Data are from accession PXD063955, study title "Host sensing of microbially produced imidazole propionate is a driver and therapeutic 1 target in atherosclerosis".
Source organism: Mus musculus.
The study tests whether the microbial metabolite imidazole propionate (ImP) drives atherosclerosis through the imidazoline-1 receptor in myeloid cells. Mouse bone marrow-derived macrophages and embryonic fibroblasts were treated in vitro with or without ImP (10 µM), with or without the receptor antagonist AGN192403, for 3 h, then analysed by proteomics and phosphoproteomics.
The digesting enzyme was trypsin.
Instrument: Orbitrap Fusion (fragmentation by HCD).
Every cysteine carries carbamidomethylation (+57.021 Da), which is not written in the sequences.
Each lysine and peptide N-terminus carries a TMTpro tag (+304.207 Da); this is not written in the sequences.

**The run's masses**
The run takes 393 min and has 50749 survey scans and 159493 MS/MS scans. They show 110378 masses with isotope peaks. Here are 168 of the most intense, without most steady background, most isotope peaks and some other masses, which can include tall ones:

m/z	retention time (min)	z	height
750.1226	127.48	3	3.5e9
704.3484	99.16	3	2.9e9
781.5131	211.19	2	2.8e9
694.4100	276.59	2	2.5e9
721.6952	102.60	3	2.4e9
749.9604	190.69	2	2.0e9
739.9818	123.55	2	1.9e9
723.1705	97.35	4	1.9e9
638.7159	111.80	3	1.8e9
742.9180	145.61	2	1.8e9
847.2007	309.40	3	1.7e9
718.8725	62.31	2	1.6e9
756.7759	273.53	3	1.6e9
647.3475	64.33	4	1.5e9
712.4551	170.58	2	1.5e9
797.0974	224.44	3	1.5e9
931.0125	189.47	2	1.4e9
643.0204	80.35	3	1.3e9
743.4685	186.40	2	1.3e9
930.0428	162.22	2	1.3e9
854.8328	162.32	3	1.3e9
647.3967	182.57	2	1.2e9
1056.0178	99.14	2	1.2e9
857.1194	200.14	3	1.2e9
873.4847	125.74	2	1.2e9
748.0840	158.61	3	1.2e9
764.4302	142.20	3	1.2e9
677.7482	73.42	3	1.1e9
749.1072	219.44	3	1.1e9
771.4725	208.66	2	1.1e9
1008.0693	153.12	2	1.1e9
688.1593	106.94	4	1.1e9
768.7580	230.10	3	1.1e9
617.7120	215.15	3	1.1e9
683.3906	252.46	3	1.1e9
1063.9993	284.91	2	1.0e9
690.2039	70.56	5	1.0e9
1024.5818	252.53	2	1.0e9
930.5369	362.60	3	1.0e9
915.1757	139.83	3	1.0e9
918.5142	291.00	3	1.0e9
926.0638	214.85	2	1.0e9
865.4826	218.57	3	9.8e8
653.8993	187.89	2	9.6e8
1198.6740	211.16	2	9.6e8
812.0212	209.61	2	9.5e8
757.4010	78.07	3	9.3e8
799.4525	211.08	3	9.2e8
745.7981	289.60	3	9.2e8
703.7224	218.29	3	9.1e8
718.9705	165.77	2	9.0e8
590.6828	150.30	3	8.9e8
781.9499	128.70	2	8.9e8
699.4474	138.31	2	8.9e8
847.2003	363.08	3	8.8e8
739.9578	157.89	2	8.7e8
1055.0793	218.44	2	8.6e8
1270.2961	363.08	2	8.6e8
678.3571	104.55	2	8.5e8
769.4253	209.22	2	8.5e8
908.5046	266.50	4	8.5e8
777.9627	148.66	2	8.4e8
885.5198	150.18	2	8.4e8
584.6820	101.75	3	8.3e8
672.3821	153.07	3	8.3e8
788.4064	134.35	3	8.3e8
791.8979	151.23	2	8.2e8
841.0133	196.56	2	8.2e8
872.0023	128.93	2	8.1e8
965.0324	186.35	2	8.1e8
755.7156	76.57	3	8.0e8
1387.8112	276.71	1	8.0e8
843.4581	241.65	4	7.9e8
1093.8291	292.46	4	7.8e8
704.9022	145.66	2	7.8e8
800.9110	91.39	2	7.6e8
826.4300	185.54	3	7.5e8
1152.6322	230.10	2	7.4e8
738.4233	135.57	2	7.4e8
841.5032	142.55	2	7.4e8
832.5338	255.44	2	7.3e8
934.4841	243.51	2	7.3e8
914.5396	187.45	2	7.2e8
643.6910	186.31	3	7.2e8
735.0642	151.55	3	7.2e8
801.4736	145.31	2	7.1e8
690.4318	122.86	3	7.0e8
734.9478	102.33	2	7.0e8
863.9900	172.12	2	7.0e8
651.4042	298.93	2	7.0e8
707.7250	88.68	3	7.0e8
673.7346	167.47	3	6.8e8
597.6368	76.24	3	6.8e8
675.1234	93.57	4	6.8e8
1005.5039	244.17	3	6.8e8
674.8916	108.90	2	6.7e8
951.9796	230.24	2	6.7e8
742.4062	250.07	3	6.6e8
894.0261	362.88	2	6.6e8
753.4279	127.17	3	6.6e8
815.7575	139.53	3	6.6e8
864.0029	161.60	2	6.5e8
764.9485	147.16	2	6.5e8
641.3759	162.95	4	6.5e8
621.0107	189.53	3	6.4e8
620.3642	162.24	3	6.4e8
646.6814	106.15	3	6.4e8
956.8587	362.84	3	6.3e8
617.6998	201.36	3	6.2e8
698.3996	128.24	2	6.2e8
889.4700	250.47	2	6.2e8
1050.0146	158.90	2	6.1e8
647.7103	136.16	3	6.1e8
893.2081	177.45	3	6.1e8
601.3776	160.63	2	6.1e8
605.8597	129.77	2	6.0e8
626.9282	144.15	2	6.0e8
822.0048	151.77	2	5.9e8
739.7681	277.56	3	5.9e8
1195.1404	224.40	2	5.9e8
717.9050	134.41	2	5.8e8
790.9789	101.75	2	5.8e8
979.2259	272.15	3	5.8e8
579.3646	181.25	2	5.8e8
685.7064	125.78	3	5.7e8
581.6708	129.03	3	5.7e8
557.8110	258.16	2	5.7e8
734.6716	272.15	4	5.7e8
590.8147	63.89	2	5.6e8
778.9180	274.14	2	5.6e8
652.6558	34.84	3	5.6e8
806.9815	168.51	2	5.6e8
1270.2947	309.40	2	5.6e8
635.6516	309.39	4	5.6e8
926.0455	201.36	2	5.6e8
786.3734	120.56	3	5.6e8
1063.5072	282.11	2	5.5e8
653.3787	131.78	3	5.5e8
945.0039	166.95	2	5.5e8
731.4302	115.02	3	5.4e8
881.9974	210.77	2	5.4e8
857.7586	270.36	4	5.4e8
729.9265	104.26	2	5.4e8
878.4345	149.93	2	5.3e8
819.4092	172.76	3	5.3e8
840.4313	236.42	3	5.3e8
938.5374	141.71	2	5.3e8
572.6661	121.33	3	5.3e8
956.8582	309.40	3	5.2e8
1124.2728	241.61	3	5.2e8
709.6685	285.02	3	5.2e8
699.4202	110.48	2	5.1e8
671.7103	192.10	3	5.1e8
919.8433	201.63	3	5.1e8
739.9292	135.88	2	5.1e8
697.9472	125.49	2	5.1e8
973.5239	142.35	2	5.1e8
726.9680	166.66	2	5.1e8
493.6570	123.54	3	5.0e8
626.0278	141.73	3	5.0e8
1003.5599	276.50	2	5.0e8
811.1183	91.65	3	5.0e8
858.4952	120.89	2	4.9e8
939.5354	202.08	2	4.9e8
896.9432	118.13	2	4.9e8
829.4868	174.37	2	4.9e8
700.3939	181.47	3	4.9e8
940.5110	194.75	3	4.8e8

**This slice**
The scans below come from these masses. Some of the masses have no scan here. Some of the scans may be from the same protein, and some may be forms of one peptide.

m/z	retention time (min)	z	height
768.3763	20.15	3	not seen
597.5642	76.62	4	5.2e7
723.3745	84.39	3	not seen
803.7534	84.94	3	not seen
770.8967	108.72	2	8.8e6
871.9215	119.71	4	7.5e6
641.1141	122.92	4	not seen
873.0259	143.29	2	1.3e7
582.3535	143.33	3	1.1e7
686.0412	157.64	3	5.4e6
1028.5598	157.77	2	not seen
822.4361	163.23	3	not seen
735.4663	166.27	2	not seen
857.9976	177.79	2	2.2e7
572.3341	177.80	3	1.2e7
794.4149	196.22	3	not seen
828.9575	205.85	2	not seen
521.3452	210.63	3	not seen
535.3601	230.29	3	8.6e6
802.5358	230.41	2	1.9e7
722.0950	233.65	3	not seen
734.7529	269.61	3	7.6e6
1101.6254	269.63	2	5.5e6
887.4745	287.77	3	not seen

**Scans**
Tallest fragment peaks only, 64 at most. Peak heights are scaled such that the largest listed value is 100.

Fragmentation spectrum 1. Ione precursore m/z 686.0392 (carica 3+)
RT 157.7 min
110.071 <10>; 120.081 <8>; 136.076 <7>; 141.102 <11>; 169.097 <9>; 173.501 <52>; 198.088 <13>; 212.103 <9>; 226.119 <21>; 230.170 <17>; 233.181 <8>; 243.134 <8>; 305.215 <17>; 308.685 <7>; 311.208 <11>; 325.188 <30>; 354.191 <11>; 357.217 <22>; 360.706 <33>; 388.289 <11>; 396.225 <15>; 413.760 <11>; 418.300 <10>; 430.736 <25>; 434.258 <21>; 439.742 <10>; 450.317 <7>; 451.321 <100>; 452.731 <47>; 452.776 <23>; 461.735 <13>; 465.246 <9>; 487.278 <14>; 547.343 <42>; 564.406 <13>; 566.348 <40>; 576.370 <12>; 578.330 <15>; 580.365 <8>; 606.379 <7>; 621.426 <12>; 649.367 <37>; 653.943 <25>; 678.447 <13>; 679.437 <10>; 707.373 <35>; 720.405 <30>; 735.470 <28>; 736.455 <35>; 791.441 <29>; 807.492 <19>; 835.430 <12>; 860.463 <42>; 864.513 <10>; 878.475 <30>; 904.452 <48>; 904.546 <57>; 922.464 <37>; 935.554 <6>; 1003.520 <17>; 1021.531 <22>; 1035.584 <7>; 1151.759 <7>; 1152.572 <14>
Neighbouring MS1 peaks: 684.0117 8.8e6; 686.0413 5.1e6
Rank 1: ELCQSVMPAGIDK - 99%
Protein: MKIAA0225 protein (Nup205, Q6ZQG1)
Marked peaks:
141.10: PA-CO internal
169.10: PA internal
226.12: PAG internal
305.22: intact tag
434.26: b1
451.32: y1
452.78: y6++
547.34: b2
566.35: y2
679.44: y3
707.37: b3
736.46: y4
807.49: y5
835.43: b4
904.45: b5-H2O
904.55: y6
922.46: b5
1003.52: b6-H2O
1021.53: b6
1035.58: y7
1152.57: b7
Probable co-eluting peptide: CLAAASLEAEGGGLK/3 at m/z 685.72, with y2 564.41, b2 578.33, y3 621.43, b3 649.37, y4 678.45, b4 720.41, y5 735.47, b5 791.44, y6 864.51, b6 878.48, y7 935.55

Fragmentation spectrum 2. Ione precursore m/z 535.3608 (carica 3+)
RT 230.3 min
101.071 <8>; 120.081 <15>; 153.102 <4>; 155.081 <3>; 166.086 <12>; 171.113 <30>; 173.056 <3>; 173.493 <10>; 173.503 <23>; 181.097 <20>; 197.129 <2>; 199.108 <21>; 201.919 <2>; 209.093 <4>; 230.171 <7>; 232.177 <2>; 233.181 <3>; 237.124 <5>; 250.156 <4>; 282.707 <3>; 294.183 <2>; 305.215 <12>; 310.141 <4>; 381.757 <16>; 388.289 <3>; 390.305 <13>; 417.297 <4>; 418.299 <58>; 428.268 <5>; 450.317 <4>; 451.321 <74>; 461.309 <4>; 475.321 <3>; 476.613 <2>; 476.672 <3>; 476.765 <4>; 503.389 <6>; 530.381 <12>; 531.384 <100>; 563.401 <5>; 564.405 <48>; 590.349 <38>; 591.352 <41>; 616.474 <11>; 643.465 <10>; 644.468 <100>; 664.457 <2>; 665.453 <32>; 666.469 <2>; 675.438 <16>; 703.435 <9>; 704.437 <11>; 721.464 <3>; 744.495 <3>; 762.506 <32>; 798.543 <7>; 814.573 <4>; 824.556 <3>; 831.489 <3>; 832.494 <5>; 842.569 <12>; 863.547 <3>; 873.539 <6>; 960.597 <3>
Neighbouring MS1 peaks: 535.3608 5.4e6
Rank 1: LLLPTPTIK - 99%
Protein: Cell division cycle and apoptosis regulator protein 1 (Ccar1, Q8CH18)
Marked peaks:
171.11: PT-CO internal
181.10: PT-H2O internal
199.11: PT internal
282.71: y2++
305.22: intact tag
381.76: y4++
390.31: a1
418.30: b1
451.32: y1
503.39: a2
531.38: b2
564.41: y2
616.47: a3
644.47: b3
665.45: y3
744.50: y4-H2O
762.51: y4
814.57: a5
824.56: b5-H2O
842.57: b5
863.55: y5

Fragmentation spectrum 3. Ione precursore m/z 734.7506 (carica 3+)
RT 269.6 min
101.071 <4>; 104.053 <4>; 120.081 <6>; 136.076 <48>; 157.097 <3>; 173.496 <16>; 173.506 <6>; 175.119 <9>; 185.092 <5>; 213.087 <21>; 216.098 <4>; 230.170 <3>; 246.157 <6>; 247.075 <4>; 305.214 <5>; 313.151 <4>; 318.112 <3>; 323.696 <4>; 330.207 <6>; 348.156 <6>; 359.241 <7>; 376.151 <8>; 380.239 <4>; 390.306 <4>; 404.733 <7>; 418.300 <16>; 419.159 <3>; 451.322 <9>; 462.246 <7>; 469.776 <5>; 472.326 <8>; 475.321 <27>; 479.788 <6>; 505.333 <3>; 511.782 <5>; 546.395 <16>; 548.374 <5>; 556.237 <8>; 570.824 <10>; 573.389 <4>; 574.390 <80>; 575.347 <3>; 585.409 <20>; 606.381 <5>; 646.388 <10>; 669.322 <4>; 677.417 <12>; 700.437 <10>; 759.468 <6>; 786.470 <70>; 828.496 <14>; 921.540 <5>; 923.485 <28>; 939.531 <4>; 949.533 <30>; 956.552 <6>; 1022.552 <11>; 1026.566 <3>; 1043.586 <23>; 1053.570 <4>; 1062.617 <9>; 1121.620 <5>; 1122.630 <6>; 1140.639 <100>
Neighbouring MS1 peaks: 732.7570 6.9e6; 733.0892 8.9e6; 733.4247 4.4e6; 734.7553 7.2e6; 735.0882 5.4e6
Rank 1: LGVPDYIPSQQDILLAR - 99%
Protein: Guanine nucleotide-binding protein subunit alpha-13 (Gna13, P27601)
Marked peaks:
101.07: imm. Q
136.08: imm. Y
157.10: GV internal
175.12: y1
185.09: PS internal
213.09: PD internal
216.10: SQ internal
246.16: y2
305.21: intact tag
313.15: PSQ internal
359.24: y3
376.15: PDY internal
390.31: a1
418.30: b1
469.78: y8-H2O++
472.33: y4
475.32: b2
546.40: a3
556.24: PSQQD internal
570.82: y10++
574.39: b3
585.41: y5
669.32: PSQQDI internal
700.44: y6
786.47: b5
828.50: y7
921.54: a6
939.53: y8-NH3
949.53: b6
956.55: y8
1026.57: y9-NH3
1043.59: y9
1062.62: b7
1122.63: y10-H2O
1140.64: y10

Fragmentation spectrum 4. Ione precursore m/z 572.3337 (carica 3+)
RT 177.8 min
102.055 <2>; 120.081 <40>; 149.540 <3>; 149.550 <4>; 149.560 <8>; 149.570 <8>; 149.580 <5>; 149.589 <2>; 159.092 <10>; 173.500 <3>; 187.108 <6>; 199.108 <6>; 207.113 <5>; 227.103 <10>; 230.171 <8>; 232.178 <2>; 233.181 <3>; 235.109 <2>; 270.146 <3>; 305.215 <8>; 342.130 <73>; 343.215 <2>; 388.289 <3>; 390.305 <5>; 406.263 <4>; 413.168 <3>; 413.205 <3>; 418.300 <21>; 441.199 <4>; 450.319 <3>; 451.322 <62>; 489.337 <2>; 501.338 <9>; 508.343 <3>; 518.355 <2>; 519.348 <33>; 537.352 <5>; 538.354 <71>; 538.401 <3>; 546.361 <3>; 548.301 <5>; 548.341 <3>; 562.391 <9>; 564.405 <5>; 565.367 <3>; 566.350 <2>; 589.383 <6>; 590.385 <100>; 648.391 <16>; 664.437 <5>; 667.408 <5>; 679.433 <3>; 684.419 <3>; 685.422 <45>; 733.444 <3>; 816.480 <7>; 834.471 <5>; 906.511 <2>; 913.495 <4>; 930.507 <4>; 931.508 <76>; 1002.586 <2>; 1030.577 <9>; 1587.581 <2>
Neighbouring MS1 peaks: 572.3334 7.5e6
Rank 1: LTAPEDVFSK - 99%
Protein: MKIAA0225 protein (Nup205, Q6ZQG1)
Marked peaks:
102.06: imm. E
120.08: imm. F
199.11: PE-CO internal
207.11: FS-CO internal
227.10: PE internal
235.11: FS internal
270.15: TAP internal
305.22: intact tag
342.13: PED internal
343.22: y3++
390.31: a1
413.17: APED internal
418.30: b1
441.20: PEDV internal
451.32: y1
501.34: b2-H2O
519.35: b2
538.35: y2
562.39: a3
590.39: b3
667.41: y3-H2O
685.42: y3
816.48: b5
913.50: b6-H2O
931.51: b6
1002.59: a7
1030.58: b7

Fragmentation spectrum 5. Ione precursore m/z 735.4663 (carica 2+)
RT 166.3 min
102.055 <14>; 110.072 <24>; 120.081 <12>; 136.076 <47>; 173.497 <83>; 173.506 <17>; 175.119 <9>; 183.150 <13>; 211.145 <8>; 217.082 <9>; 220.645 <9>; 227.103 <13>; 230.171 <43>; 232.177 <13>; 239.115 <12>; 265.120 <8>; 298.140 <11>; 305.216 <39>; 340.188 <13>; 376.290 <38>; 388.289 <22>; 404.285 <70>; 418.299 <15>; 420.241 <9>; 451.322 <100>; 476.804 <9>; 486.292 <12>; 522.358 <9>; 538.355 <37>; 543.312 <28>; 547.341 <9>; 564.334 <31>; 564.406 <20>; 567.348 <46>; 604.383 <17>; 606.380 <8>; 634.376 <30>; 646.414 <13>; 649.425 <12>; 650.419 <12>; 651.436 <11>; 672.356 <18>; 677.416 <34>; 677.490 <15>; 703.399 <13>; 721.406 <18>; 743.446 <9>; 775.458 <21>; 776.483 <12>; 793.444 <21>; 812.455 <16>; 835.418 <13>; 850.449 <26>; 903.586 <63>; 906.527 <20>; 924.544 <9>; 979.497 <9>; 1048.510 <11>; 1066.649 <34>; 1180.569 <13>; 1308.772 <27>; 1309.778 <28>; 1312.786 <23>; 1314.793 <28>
Rank 1: VYPELLK - 65%
Protein: Dynein axonemal assembly factor 5 (Dnaaf5, B9EJR8), if the peptide is right
Marked peaks:
102.06: imm. E
136.08: imm. Y
305.22: intact tag
340.19: PEL internal
376.29: a1
404.29: b1
451.32: y1
564.41: y2
567.35: b2
677.49: y3
793.44: b4
903.59: y5
906.53: b5
1066.65: y6

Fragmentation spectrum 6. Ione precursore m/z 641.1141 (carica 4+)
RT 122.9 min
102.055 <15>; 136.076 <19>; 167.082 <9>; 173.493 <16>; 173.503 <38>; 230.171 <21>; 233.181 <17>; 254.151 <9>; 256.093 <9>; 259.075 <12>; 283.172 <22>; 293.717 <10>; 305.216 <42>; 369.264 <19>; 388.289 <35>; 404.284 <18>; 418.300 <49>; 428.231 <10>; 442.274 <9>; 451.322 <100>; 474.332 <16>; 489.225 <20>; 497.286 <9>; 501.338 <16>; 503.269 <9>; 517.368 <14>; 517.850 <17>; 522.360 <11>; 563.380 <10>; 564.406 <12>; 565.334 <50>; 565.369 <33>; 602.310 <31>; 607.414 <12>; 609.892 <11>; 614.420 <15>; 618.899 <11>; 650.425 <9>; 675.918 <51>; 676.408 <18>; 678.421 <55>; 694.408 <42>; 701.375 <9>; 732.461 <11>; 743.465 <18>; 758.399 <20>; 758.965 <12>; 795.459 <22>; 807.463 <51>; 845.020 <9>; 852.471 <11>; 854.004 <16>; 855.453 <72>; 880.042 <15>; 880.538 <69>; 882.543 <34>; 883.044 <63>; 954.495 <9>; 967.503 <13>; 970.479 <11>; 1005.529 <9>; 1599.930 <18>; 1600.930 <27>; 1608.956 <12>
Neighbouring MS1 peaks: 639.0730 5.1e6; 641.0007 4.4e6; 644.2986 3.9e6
Rank 1: KPISTTNLQDPGVLGCPR - 99%
Protein: MKIAA0225 protein (Nup205, Q6ZQG1)
Marked peaks:
254.15: PGV internal
305.22: intact tag
369.26: b1++
428.23: y8++
474.33: b3++
489.23: y4
517.85: b4++
602.31: y5
609.89: b6-H2O++
618.90: b6++
675.92: b7++
701.38: y6
732.46: b8++
758.40: y7
854.00: b10++
855.45: y8
970.48: y9
Probable co-eluting peptide: LM[Oxidation]IEM[Oxidation]DGTENK/3 at m/z 641.00, with y1 451.32, b2 565.33, y2 565.37, b3 678.42, y3 694.41, y4 795.46, b4 807.46, b5 954.50, y6 967.50

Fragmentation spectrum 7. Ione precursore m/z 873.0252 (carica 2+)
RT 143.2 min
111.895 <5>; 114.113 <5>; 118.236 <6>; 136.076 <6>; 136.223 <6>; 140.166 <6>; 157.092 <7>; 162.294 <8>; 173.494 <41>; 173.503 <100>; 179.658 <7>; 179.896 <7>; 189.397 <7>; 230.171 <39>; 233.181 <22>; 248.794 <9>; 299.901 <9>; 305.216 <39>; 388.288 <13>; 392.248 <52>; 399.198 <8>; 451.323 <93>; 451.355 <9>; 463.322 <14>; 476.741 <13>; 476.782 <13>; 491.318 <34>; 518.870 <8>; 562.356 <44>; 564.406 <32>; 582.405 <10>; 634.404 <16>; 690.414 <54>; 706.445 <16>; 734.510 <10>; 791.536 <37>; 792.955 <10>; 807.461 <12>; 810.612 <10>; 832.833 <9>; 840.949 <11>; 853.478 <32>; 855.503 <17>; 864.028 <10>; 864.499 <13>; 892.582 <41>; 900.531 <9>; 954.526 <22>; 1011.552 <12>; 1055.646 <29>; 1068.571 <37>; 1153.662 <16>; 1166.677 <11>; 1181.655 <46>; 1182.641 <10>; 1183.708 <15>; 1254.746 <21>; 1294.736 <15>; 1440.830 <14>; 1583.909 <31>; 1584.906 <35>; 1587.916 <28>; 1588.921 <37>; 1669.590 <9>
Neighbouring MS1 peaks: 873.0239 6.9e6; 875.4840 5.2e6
Rank 1: SVAQYTGGIIK - 99%
Protein: Mitochondrial-processing peptidase subunit alpha (Pmpca, Q9DC61)
Marked peaks:
136.08: imm. Y
305.22: intact tag
392.25: b1
451.32: y1
463.32: a2
491.32: b2
562.36: b3
564.41: y2
690.41: b4
734.51: y4
791.54: y5
853.48: b5
864.03: parent-H2O++
892.58: y6
954.53: b6
1011.55: b7
1055.65: y7
1068.57: b8
1153.66: a9
1166.68: y8-NH3
1181.66: b9
1183.71: y8
1254.75: y9
1294.74: b10

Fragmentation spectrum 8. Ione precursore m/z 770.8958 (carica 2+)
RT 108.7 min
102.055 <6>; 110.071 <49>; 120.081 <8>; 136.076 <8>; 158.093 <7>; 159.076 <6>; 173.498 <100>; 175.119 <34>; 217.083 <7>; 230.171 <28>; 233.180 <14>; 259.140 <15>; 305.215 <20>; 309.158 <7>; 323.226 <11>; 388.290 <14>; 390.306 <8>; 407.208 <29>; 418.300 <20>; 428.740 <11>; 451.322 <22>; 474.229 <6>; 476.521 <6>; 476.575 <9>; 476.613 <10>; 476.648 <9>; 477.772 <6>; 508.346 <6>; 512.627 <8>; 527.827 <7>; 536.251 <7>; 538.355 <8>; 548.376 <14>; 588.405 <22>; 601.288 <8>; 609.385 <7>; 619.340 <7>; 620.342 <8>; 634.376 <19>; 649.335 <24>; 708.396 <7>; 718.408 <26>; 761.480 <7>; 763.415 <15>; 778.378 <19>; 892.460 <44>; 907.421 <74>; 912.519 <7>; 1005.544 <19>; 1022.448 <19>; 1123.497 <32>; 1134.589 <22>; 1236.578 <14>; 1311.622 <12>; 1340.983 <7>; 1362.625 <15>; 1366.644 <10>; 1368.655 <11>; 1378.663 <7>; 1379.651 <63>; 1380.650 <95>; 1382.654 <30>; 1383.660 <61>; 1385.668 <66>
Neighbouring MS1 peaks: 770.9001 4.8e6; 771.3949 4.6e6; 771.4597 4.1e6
Rank 1: LTDEEIEMTR - 99%
Protein: Mitochondrial-processing peptidase subunit alpha (Pmpca, Q9DC61)
Marked peaks:
102.06: imm. E
158.09: y1-NH3
175.12: y1
259.14: y2-NH3
305.22: intact tag
390.31: a1
407.21: y3
418.30: b1
536.25: y4
634.38: b3
649.34: y5
763.42: b4
778.38: y6
892.46: b5
907.42: y7
1005.54: b6
1022.45: y8
1123.50: y9
1134.59: b7

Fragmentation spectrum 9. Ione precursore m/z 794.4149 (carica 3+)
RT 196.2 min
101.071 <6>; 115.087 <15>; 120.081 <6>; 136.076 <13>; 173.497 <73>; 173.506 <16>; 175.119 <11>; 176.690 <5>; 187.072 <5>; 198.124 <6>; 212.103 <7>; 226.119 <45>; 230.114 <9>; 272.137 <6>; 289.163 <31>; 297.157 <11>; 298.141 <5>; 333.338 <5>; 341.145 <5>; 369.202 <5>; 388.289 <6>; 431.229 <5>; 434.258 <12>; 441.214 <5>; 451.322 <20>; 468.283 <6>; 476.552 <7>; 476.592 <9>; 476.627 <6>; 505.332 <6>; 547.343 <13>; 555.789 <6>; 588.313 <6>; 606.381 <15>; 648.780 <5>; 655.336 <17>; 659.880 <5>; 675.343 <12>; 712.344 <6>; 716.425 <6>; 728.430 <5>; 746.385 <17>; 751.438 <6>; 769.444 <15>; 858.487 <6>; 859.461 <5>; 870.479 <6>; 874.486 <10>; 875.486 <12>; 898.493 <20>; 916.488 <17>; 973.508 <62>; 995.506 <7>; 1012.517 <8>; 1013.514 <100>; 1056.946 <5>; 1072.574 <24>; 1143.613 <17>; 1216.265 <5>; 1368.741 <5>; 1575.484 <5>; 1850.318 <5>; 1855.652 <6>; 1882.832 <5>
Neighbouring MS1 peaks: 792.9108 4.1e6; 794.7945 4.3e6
Rank 1: TVTYEDPQAVGGLASALDNR - 99%
Protein: TOM1-like protein 2 (Tom1l2, Q5SRX1)
Marked peaks:
101.07: imm. Q
136.08: imm. Y
175.12: y1
198.12: PQ-CO internal
212.10: ASA-H2O internal
226.12: PQ internal
230.11: ASA internal
272.14: y2-NH3
289.16: y2
297.16: PQA internal
341.15: DPQ internal
505.33: b2
588.31: y5
606.38: b3
675.34: y6
746.39: y7
751.44: b4-H2O
769.44: b4
859.46: y8
898.49: b5
916.49: y9
973.51: y10
995.51: b6-H2O
1013.51: b6
1072.57: y11
1143.61: y12

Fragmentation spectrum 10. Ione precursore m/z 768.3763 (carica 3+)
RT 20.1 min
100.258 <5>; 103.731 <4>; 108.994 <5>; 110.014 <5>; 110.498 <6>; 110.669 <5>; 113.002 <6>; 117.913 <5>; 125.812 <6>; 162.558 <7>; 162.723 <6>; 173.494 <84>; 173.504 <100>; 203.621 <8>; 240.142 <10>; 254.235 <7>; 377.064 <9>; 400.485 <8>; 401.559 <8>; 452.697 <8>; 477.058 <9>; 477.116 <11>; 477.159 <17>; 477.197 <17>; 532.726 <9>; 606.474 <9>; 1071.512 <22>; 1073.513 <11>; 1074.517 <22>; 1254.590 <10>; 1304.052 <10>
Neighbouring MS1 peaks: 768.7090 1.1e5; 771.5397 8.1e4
Rank 1: none found

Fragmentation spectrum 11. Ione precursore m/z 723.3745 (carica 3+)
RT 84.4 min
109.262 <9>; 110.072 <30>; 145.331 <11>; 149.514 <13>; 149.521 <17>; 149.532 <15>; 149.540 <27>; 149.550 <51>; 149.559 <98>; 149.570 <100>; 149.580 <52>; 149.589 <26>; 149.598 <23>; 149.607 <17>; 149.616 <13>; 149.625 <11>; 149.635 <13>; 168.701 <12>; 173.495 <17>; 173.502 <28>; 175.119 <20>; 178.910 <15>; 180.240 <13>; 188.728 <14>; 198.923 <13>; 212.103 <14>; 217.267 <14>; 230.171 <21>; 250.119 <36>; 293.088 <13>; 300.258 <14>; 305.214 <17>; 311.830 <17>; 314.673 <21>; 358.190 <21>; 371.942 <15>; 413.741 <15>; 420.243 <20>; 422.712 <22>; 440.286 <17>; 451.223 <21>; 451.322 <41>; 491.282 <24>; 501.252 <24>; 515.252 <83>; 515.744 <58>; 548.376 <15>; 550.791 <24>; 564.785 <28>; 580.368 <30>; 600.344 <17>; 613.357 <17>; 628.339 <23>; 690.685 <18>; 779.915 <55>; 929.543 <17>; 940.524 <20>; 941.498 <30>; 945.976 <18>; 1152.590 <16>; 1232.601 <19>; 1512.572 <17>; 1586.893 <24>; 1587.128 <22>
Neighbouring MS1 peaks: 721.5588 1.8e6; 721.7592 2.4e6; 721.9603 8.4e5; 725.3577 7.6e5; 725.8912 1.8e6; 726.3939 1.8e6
Rank 1: DAHSQ[Deamidated]GEVVSCLEK - 95%
Protein: Golgi apparatus protein 1 (Glg1, Q61543)
Marked peaks:
110.07: imm. H
305.21: intact tag
314.67: b3++
358.19: b4++
420.24: b1
422.71: b5++
451.22: b6++
451.32: y1
491.28: b2
515.74: b7++
580.37: y2
600.34: a3
628.34: b3
940.52: y5

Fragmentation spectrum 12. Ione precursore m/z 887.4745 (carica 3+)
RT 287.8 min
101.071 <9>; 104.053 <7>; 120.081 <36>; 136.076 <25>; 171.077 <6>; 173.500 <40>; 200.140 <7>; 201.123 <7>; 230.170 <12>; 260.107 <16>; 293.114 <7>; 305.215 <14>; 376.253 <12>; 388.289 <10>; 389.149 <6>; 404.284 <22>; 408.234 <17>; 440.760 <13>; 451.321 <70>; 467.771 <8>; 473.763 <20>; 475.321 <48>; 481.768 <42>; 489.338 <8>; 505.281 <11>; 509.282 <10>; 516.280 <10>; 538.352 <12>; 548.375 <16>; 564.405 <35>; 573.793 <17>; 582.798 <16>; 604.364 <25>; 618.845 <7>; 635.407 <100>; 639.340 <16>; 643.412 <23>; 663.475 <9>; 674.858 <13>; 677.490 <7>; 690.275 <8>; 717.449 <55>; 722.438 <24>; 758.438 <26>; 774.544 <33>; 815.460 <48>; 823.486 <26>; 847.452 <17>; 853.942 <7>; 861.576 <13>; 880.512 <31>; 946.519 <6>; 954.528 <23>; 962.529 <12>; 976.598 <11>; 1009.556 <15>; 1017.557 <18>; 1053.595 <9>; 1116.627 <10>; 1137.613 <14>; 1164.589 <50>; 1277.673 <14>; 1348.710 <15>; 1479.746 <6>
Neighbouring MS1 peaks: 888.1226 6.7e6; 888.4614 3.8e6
Rank 1: VAPADGFSDLAMQVMTSPSK - 90%
Protein: Golgi apparatus protein 1 (Glg1, Q61543)
Marked peaks:
101.07: imm. Q
104.05: imm. M
120.08: imm. F
260.11: MQ internal
305.22: intact tag
404.28: b1
451.32: y1
475.32: b2
538.35: y2
635.41: y3
643.41: b4
722.44: y4
758.44: b5
815.46: b6
823.49: y5
954.53: y6
962.53: b7
1053.60: y7
1164.59: b9
1277.67: b10
1348.71: b11
1479.75: b12
Probable co-eluting peptide: AIDIYEQVGTSAMDSPLLK/3 at m/z 887.15, with b2 489.34, y2 564.41, b3 604.36, y3 677.49, b4 717.45, y4 774.54, y5 861.58, b5 880.51, y6 976.60, b6 1009.56, b7 1137.61

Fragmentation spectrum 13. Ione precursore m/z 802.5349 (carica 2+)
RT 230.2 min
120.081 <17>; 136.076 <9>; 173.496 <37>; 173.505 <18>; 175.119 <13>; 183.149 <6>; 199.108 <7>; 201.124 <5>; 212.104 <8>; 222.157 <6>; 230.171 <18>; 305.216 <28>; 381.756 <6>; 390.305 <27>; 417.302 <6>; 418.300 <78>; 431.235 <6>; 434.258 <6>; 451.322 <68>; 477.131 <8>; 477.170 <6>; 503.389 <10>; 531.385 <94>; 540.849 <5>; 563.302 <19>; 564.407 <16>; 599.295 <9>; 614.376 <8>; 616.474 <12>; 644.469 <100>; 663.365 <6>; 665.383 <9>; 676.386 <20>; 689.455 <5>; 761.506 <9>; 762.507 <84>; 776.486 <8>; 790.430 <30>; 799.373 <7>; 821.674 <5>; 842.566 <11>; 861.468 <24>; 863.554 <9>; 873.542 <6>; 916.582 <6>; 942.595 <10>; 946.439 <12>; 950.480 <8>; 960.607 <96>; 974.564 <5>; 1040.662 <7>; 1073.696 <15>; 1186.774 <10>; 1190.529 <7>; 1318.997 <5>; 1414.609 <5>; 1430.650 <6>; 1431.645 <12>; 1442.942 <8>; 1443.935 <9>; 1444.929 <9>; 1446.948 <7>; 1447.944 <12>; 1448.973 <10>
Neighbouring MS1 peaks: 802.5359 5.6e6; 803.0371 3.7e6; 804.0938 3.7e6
The same neutral mass as scan 2, at another charge and at about the same time. Recurring here: scan 2's b2, b3, b5, y1, y2, y4, y4++ and y5.
Rank 1: LLLPTPTIK - 99%
Protein: Cell division cycle and apoptosis regulator protein 1 (Ccar1, Q8CH18)
Marked peaks:
199.11: PT internal
305.22: intact tag
381.76: y4++
390.31: a1
418.30: b1
451.32: y1
503.39: a2
531.39: b2
564.41: y2
616.47: a3
644.47: b3
762.51: y4
842.57: b5
863.55: y5
942.60: y6-H2O
960.61: y6
1040.66: b7
1073.70: y7
1186.77: y8

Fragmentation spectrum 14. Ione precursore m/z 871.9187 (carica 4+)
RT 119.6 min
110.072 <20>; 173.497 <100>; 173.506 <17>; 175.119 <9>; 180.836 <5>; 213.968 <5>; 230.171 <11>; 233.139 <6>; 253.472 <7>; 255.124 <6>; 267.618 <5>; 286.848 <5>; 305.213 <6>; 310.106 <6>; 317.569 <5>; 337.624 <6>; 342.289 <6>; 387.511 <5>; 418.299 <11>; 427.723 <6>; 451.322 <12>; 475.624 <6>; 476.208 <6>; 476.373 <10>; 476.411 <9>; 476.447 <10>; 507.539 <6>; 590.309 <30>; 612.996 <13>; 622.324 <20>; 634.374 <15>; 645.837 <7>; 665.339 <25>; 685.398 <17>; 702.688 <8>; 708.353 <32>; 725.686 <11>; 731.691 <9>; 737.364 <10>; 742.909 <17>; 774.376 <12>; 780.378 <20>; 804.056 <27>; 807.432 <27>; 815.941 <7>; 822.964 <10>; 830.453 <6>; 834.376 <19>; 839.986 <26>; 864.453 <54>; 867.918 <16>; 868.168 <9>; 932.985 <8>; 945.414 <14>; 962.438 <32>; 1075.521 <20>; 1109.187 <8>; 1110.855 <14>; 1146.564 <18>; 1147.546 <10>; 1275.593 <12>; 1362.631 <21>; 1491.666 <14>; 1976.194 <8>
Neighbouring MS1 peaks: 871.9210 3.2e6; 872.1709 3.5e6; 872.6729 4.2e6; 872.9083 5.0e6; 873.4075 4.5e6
Rank 1: LTDTSKDDENHEESEALQEDMLGNR - 99%
Protein: Cell division cycle and apoptosis regulator protein 1 (Ccar1, Q8CH18)
Marked peaks:
110.07: imm. H
175.12: y1
305.21: intact tag
418.30: b1
590.31: y5
622.32: b11+++
634.37: b3
665.34: b12+++
685.40: b7++
708.35: b13+++
737.36: b14+++
742.91: b8++
780.38: b15+++
804.06: b16+++
807.43: b9++
834.38: y7
864.45: b10++
932.99: b11++
945.41: y8-NH3
962.44: y8
1075.52: y9
1146.56: y10
1275.59: y11
1362.63: y12
1491.67: y13

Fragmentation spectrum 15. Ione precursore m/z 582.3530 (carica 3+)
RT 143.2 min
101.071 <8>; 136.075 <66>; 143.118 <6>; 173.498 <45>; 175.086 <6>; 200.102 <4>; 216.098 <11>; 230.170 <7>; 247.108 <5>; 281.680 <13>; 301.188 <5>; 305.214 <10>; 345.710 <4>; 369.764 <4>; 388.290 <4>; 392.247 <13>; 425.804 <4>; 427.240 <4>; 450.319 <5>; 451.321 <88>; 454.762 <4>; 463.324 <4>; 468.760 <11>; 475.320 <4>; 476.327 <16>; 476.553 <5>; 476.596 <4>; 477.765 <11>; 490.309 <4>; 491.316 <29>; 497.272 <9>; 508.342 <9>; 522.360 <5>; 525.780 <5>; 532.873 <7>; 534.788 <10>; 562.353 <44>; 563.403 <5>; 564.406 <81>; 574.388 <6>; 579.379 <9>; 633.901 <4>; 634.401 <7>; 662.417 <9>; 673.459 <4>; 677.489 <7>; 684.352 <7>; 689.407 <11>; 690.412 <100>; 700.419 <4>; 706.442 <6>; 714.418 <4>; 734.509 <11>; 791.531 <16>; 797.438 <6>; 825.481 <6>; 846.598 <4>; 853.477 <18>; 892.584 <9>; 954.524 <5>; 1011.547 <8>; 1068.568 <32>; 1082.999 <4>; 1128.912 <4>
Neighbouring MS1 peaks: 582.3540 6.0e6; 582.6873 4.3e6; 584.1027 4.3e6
Same neutral mass as scan 7, at another charge and at about the same time. Recurring here: scan 7's b6, b7, b8, y1, y2, y4, y5 and y6.
Rank 1: SVAQYTGGIIK - 99%
Protein: Mitochondrial-processing peptidase subunit alpha (Pmpca, Q9DC61)
Marked peaks:
101.07: imm. Q
136.08: imm. Y
200.10: AQ internal
216.10: TGG internal
305.21: intact tag
392.25: b1
451.32: y1
463.32: a2
491.32: b2
562.35: b3
564.41: y2
662.42: a4
677.49: y3
690.41: b4
734.51: y4
791.53: y5
825.48: a5
853.48: b5
892.58: y6
954.52: b6
1011.55: b7
1068.57: b8

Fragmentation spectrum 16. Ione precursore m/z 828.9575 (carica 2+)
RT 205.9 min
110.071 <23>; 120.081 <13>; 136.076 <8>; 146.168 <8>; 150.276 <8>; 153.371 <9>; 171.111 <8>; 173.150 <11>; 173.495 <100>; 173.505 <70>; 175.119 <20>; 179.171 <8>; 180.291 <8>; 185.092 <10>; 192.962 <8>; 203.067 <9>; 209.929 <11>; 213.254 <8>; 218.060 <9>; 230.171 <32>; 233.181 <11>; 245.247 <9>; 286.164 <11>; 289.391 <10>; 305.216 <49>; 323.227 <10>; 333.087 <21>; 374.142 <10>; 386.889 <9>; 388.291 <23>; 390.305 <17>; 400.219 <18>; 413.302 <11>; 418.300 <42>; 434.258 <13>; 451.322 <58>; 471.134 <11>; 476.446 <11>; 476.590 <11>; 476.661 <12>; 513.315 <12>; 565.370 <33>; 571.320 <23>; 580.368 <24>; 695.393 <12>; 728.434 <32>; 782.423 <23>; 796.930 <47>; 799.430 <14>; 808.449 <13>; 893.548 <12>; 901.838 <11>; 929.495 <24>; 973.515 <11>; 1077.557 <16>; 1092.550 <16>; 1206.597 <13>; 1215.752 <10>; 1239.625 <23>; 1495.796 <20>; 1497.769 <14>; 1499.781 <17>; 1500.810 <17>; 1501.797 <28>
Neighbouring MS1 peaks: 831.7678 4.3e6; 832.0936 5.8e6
Rank 1: LFYFSDEK - 99%
Protein: Translocating chain-associated membrane protein 1 (Tram1, Q91V04)
Marked peaks:
120.08: imm. F
136.08: imm. Y
305.22: intact tag
390.31: a1
418.30: b1
451.32: y1
565.37: b2
580.37: y2
695.39: y3
728.43: b3
782.42: y4
929.50: y5
1077.56: b6
1092.55: y6
1206.60: b7
1239.63: y7

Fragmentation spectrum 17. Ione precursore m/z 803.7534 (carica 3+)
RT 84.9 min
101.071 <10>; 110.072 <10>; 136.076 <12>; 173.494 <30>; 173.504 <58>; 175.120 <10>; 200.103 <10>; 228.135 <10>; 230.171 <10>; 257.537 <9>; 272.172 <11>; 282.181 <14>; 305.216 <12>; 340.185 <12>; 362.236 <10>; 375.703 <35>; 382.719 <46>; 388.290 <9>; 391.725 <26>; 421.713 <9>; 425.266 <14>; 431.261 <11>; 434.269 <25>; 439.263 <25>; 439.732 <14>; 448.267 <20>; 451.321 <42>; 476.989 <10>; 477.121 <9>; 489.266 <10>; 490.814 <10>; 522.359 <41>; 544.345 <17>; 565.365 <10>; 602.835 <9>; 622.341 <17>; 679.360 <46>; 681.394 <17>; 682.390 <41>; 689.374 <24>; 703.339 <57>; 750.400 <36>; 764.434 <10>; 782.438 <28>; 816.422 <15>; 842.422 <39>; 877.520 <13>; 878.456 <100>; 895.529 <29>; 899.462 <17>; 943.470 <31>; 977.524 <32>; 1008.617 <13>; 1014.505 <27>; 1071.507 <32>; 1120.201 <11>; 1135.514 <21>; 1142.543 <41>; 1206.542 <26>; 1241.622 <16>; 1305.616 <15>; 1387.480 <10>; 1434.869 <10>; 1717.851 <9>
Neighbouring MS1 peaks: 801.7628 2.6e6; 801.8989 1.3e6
Rank 1: unidentified

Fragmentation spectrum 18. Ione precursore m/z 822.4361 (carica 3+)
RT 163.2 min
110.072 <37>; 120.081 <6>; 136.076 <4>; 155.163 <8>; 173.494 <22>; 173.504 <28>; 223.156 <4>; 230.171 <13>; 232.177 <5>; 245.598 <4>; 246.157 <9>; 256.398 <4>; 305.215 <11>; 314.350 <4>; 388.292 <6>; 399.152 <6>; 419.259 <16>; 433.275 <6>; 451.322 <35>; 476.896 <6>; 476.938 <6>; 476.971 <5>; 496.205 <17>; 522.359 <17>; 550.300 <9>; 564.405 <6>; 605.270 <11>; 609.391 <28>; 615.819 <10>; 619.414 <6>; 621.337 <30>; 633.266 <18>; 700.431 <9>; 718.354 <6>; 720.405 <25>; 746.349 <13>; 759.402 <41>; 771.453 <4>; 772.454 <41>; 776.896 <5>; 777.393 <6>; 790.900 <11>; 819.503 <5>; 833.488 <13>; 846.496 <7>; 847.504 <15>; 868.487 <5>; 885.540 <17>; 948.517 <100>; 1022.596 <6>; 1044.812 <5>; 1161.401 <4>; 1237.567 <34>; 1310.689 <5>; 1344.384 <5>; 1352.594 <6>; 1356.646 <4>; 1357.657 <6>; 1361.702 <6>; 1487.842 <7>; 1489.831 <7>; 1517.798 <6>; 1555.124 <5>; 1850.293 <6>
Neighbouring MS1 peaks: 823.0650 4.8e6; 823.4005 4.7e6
Rank 1: NMAVLDPPDADHLYSAK - 99%
Protein: Cell division cycle and apoptosis regulator protein 1 (Ccar1, Q8CH18)
Marked peaks:
110.07: imm. H
136.08: imm. Y
305.22: intact tag
399.15: PDAD internal
419.26: b1
451.32: y1
496.21: PPDAD internal
522.36: y2
550.30: b2
609.39: y3
621.34: b3
633.27: PPDADH internal
720.41: b4
759.40: y11++
772.45: y4
833.49: b5
885.54: y5
948.52: b6
1022.60: y6
1310.69: b10-H2O
1517.80: y11
Probable co-eluting peptide: GPQLFHMDPSGTFVQCDAR/3 at m/z 823.07, with y2 246.16, b4 700.43, b5 847.50, y11 1237.57, y12 1352.59

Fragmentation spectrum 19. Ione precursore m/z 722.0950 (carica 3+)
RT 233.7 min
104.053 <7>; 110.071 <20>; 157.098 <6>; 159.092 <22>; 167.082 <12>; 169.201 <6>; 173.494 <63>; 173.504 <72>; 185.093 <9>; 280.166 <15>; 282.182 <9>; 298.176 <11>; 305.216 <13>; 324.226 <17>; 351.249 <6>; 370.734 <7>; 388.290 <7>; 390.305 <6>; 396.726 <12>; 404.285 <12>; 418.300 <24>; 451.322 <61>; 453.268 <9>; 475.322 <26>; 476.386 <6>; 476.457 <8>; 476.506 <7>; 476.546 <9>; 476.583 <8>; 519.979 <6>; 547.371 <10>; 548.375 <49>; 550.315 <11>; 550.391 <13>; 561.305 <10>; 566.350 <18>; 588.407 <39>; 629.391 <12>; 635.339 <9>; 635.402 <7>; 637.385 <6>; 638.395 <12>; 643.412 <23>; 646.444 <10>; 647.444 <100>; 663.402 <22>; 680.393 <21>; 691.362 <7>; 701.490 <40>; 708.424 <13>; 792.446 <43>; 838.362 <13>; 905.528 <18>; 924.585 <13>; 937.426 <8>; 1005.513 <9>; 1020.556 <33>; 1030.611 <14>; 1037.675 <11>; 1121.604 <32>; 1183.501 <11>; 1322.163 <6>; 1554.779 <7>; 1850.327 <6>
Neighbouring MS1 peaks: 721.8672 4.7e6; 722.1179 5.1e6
Rank 1: STGLELDTPSLVPVK - 99%
Protein: Serine/threonine-protein phosphatase 1 regulatory subunit 10 (Ppp1r10, Q80W00)
Marked peaks:
280.17: PSL-H2O internal
298.18: PSL internal
305.22: intact tag
324.23: y3++
451.32: y1
550.32: b3
550.39: y2
647.44: y3
663.40: b4
792.45: b5
905.53: b6
1020.56: b7
1121.60: b8
Probable co-eluting peptide: VAILVDDMADTCGTICHAADK/4 at m/z 721.87, with b2 475.32, y2 566.35, b3 588.41, y3 637.39, b4 701.49, y4 708.42, y6 1005.51, b7 1030.61

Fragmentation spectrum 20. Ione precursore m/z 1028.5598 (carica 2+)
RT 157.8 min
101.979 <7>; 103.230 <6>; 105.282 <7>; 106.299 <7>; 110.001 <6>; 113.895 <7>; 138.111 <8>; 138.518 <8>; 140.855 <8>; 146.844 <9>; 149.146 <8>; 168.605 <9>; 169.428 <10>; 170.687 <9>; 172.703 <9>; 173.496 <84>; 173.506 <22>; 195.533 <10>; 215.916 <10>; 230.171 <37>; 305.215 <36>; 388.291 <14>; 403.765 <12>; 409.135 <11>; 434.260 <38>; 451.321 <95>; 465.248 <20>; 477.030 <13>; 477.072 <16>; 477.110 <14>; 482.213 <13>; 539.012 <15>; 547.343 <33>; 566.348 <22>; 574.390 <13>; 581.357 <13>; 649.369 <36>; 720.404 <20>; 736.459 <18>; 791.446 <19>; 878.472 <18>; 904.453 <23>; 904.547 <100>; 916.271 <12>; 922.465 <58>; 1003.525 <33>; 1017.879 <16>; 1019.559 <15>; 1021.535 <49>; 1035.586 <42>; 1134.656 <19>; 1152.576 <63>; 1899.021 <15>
Same neutral mass as scan 1, in a different charge state and at about the same time. Recurring here: that scan's b5, b6, b7, y1, y2, y4, y6 and y7.
Rank 1: ELCQSVMPAGIDK - 99%
Protein: MKIAA0225 protein (Nup205, Q6ZQG1)
Marked peaks:
305.22: intact tag
434.26: b1
451.32: y1
547.34: b2
566.35: y2
736.46: y4
904.45: b5-H2O
904.55: y6
922.47: b5
1003.53: b6-H2O
1019.56: parent-H2O++
1021.54: b6
1035.59: y7
1134.66: y8
1152.58: b7

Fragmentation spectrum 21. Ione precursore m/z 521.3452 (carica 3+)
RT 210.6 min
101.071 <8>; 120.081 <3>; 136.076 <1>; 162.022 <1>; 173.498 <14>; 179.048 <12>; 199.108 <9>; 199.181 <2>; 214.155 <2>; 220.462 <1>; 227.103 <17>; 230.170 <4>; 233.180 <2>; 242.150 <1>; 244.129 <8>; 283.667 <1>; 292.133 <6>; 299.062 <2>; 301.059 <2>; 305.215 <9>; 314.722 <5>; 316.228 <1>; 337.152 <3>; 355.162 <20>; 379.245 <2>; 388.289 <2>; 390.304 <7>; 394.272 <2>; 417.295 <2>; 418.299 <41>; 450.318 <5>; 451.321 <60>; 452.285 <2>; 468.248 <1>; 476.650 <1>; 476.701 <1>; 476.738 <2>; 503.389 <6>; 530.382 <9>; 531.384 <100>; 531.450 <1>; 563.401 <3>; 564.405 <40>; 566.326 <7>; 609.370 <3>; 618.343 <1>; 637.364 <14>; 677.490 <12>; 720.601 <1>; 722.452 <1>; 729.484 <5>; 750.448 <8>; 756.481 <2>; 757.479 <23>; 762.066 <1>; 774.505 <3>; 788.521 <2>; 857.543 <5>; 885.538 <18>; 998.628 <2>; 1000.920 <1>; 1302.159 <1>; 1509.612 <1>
Rank 1: LLPEQLIK - 98%
Protein: MKIAA0225 protein (Nup205, Q6ZQG1)
Marked peaks:
101.07: imm. Q
199.11: PE-CO internal
214.16: QL-CO internal
227.10: PE internal
242.15: QL internal
305.22: intact tag
337.15: PEQ-H2O internal
355.16: PEQ internal
390.30: a1
418.30: b1
451.32: y1
468.25: LPEQ internal
503.39: a2
531.38: b2
564.41: y2
677.49: y3
729.48: a4
757.48: b4
788.52: y4-NH3
857.54: a5
885.54: b5
998.63: b6

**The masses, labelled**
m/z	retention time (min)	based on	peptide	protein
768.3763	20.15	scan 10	unknown	-
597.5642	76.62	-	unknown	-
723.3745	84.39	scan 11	DAHSQ[Deamidated]GEVVSCLEK	Glg1
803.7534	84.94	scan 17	unknown	-
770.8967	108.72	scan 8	LTDEEIEMTR	Pmpca
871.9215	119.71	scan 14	LTDTSKDDENHEESEALQEDMLGNR	Ccar1
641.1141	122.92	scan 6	KPISTTNLQDPGVLGCPR	Nup205
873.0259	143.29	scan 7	SVAQYTGGIIK	Pmpca
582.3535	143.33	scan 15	SVAQYTGGIIK	Pmpca
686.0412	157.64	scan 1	ELCQSVMPAGIDK	Nup205
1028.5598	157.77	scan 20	ELCQSVMPAGIDK	Nup205
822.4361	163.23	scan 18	NMAVLDPPDADHLYSAK	Ccar1
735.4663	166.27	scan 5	VYPELLK (uncertain)	Dnaaf5, if the peptide is right
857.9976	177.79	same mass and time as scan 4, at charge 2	LTAPEDVFSK	Nup205
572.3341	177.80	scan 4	LTAPEDVFSK	Nup205
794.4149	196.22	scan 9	TVTYEDPQAVGGLASALDNR	Tom1l2
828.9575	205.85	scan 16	LFYFSDEK	Tram1
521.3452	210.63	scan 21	LLPEQLIK	Nup205
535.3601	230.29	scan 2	LLLPTPTIK	Ccar1
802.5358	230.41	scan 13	LLLPTPTIK	Ccar1
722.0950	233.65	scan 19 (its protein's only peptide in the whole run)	STGLELDTPSLVPVK	Ppp1r10 (rests on one peptide)
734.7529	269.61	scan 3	LGVPDYIPSQQDILLAR	Gna13
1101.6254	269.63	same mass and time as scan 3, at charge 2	LGVPDYIPSQQDILLAR	Gna13
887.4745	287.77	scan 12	VAPADGFSDLAMQVMTSPSK	Glg1

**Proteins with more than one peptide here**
- Scans 1, 4, 6, 20 and 21: 4 peptides of MKIAA0225 protein (Nup205, Q6ZQG1). These scans cover residues 144-151, 1072-1089, 1511-1520 and 1913-1925 of its 2067 residues.
- Scans 2, 13, 14 and 18: 3 peptides of Cell division cycle and apoptosis regulator protein 1 (Ccar1, Q8CH18). These scans cover residues 429-445 and 975-1008 of its 1146 residues.
- Scans 7, 8 and 15: 2 peptides of Mitochondrial-processing peptidase subunit alpha (Pmpca, Q9DC61). These scans cover residues 175-184 and 288-298 of its 524 residues.
- Scans 11 and 12: 2 peptides of Golgi apparatus protein 1 (Glg1, Q61543). These scans cover residues 255-268 and 1121-1140 of its 1175 residues.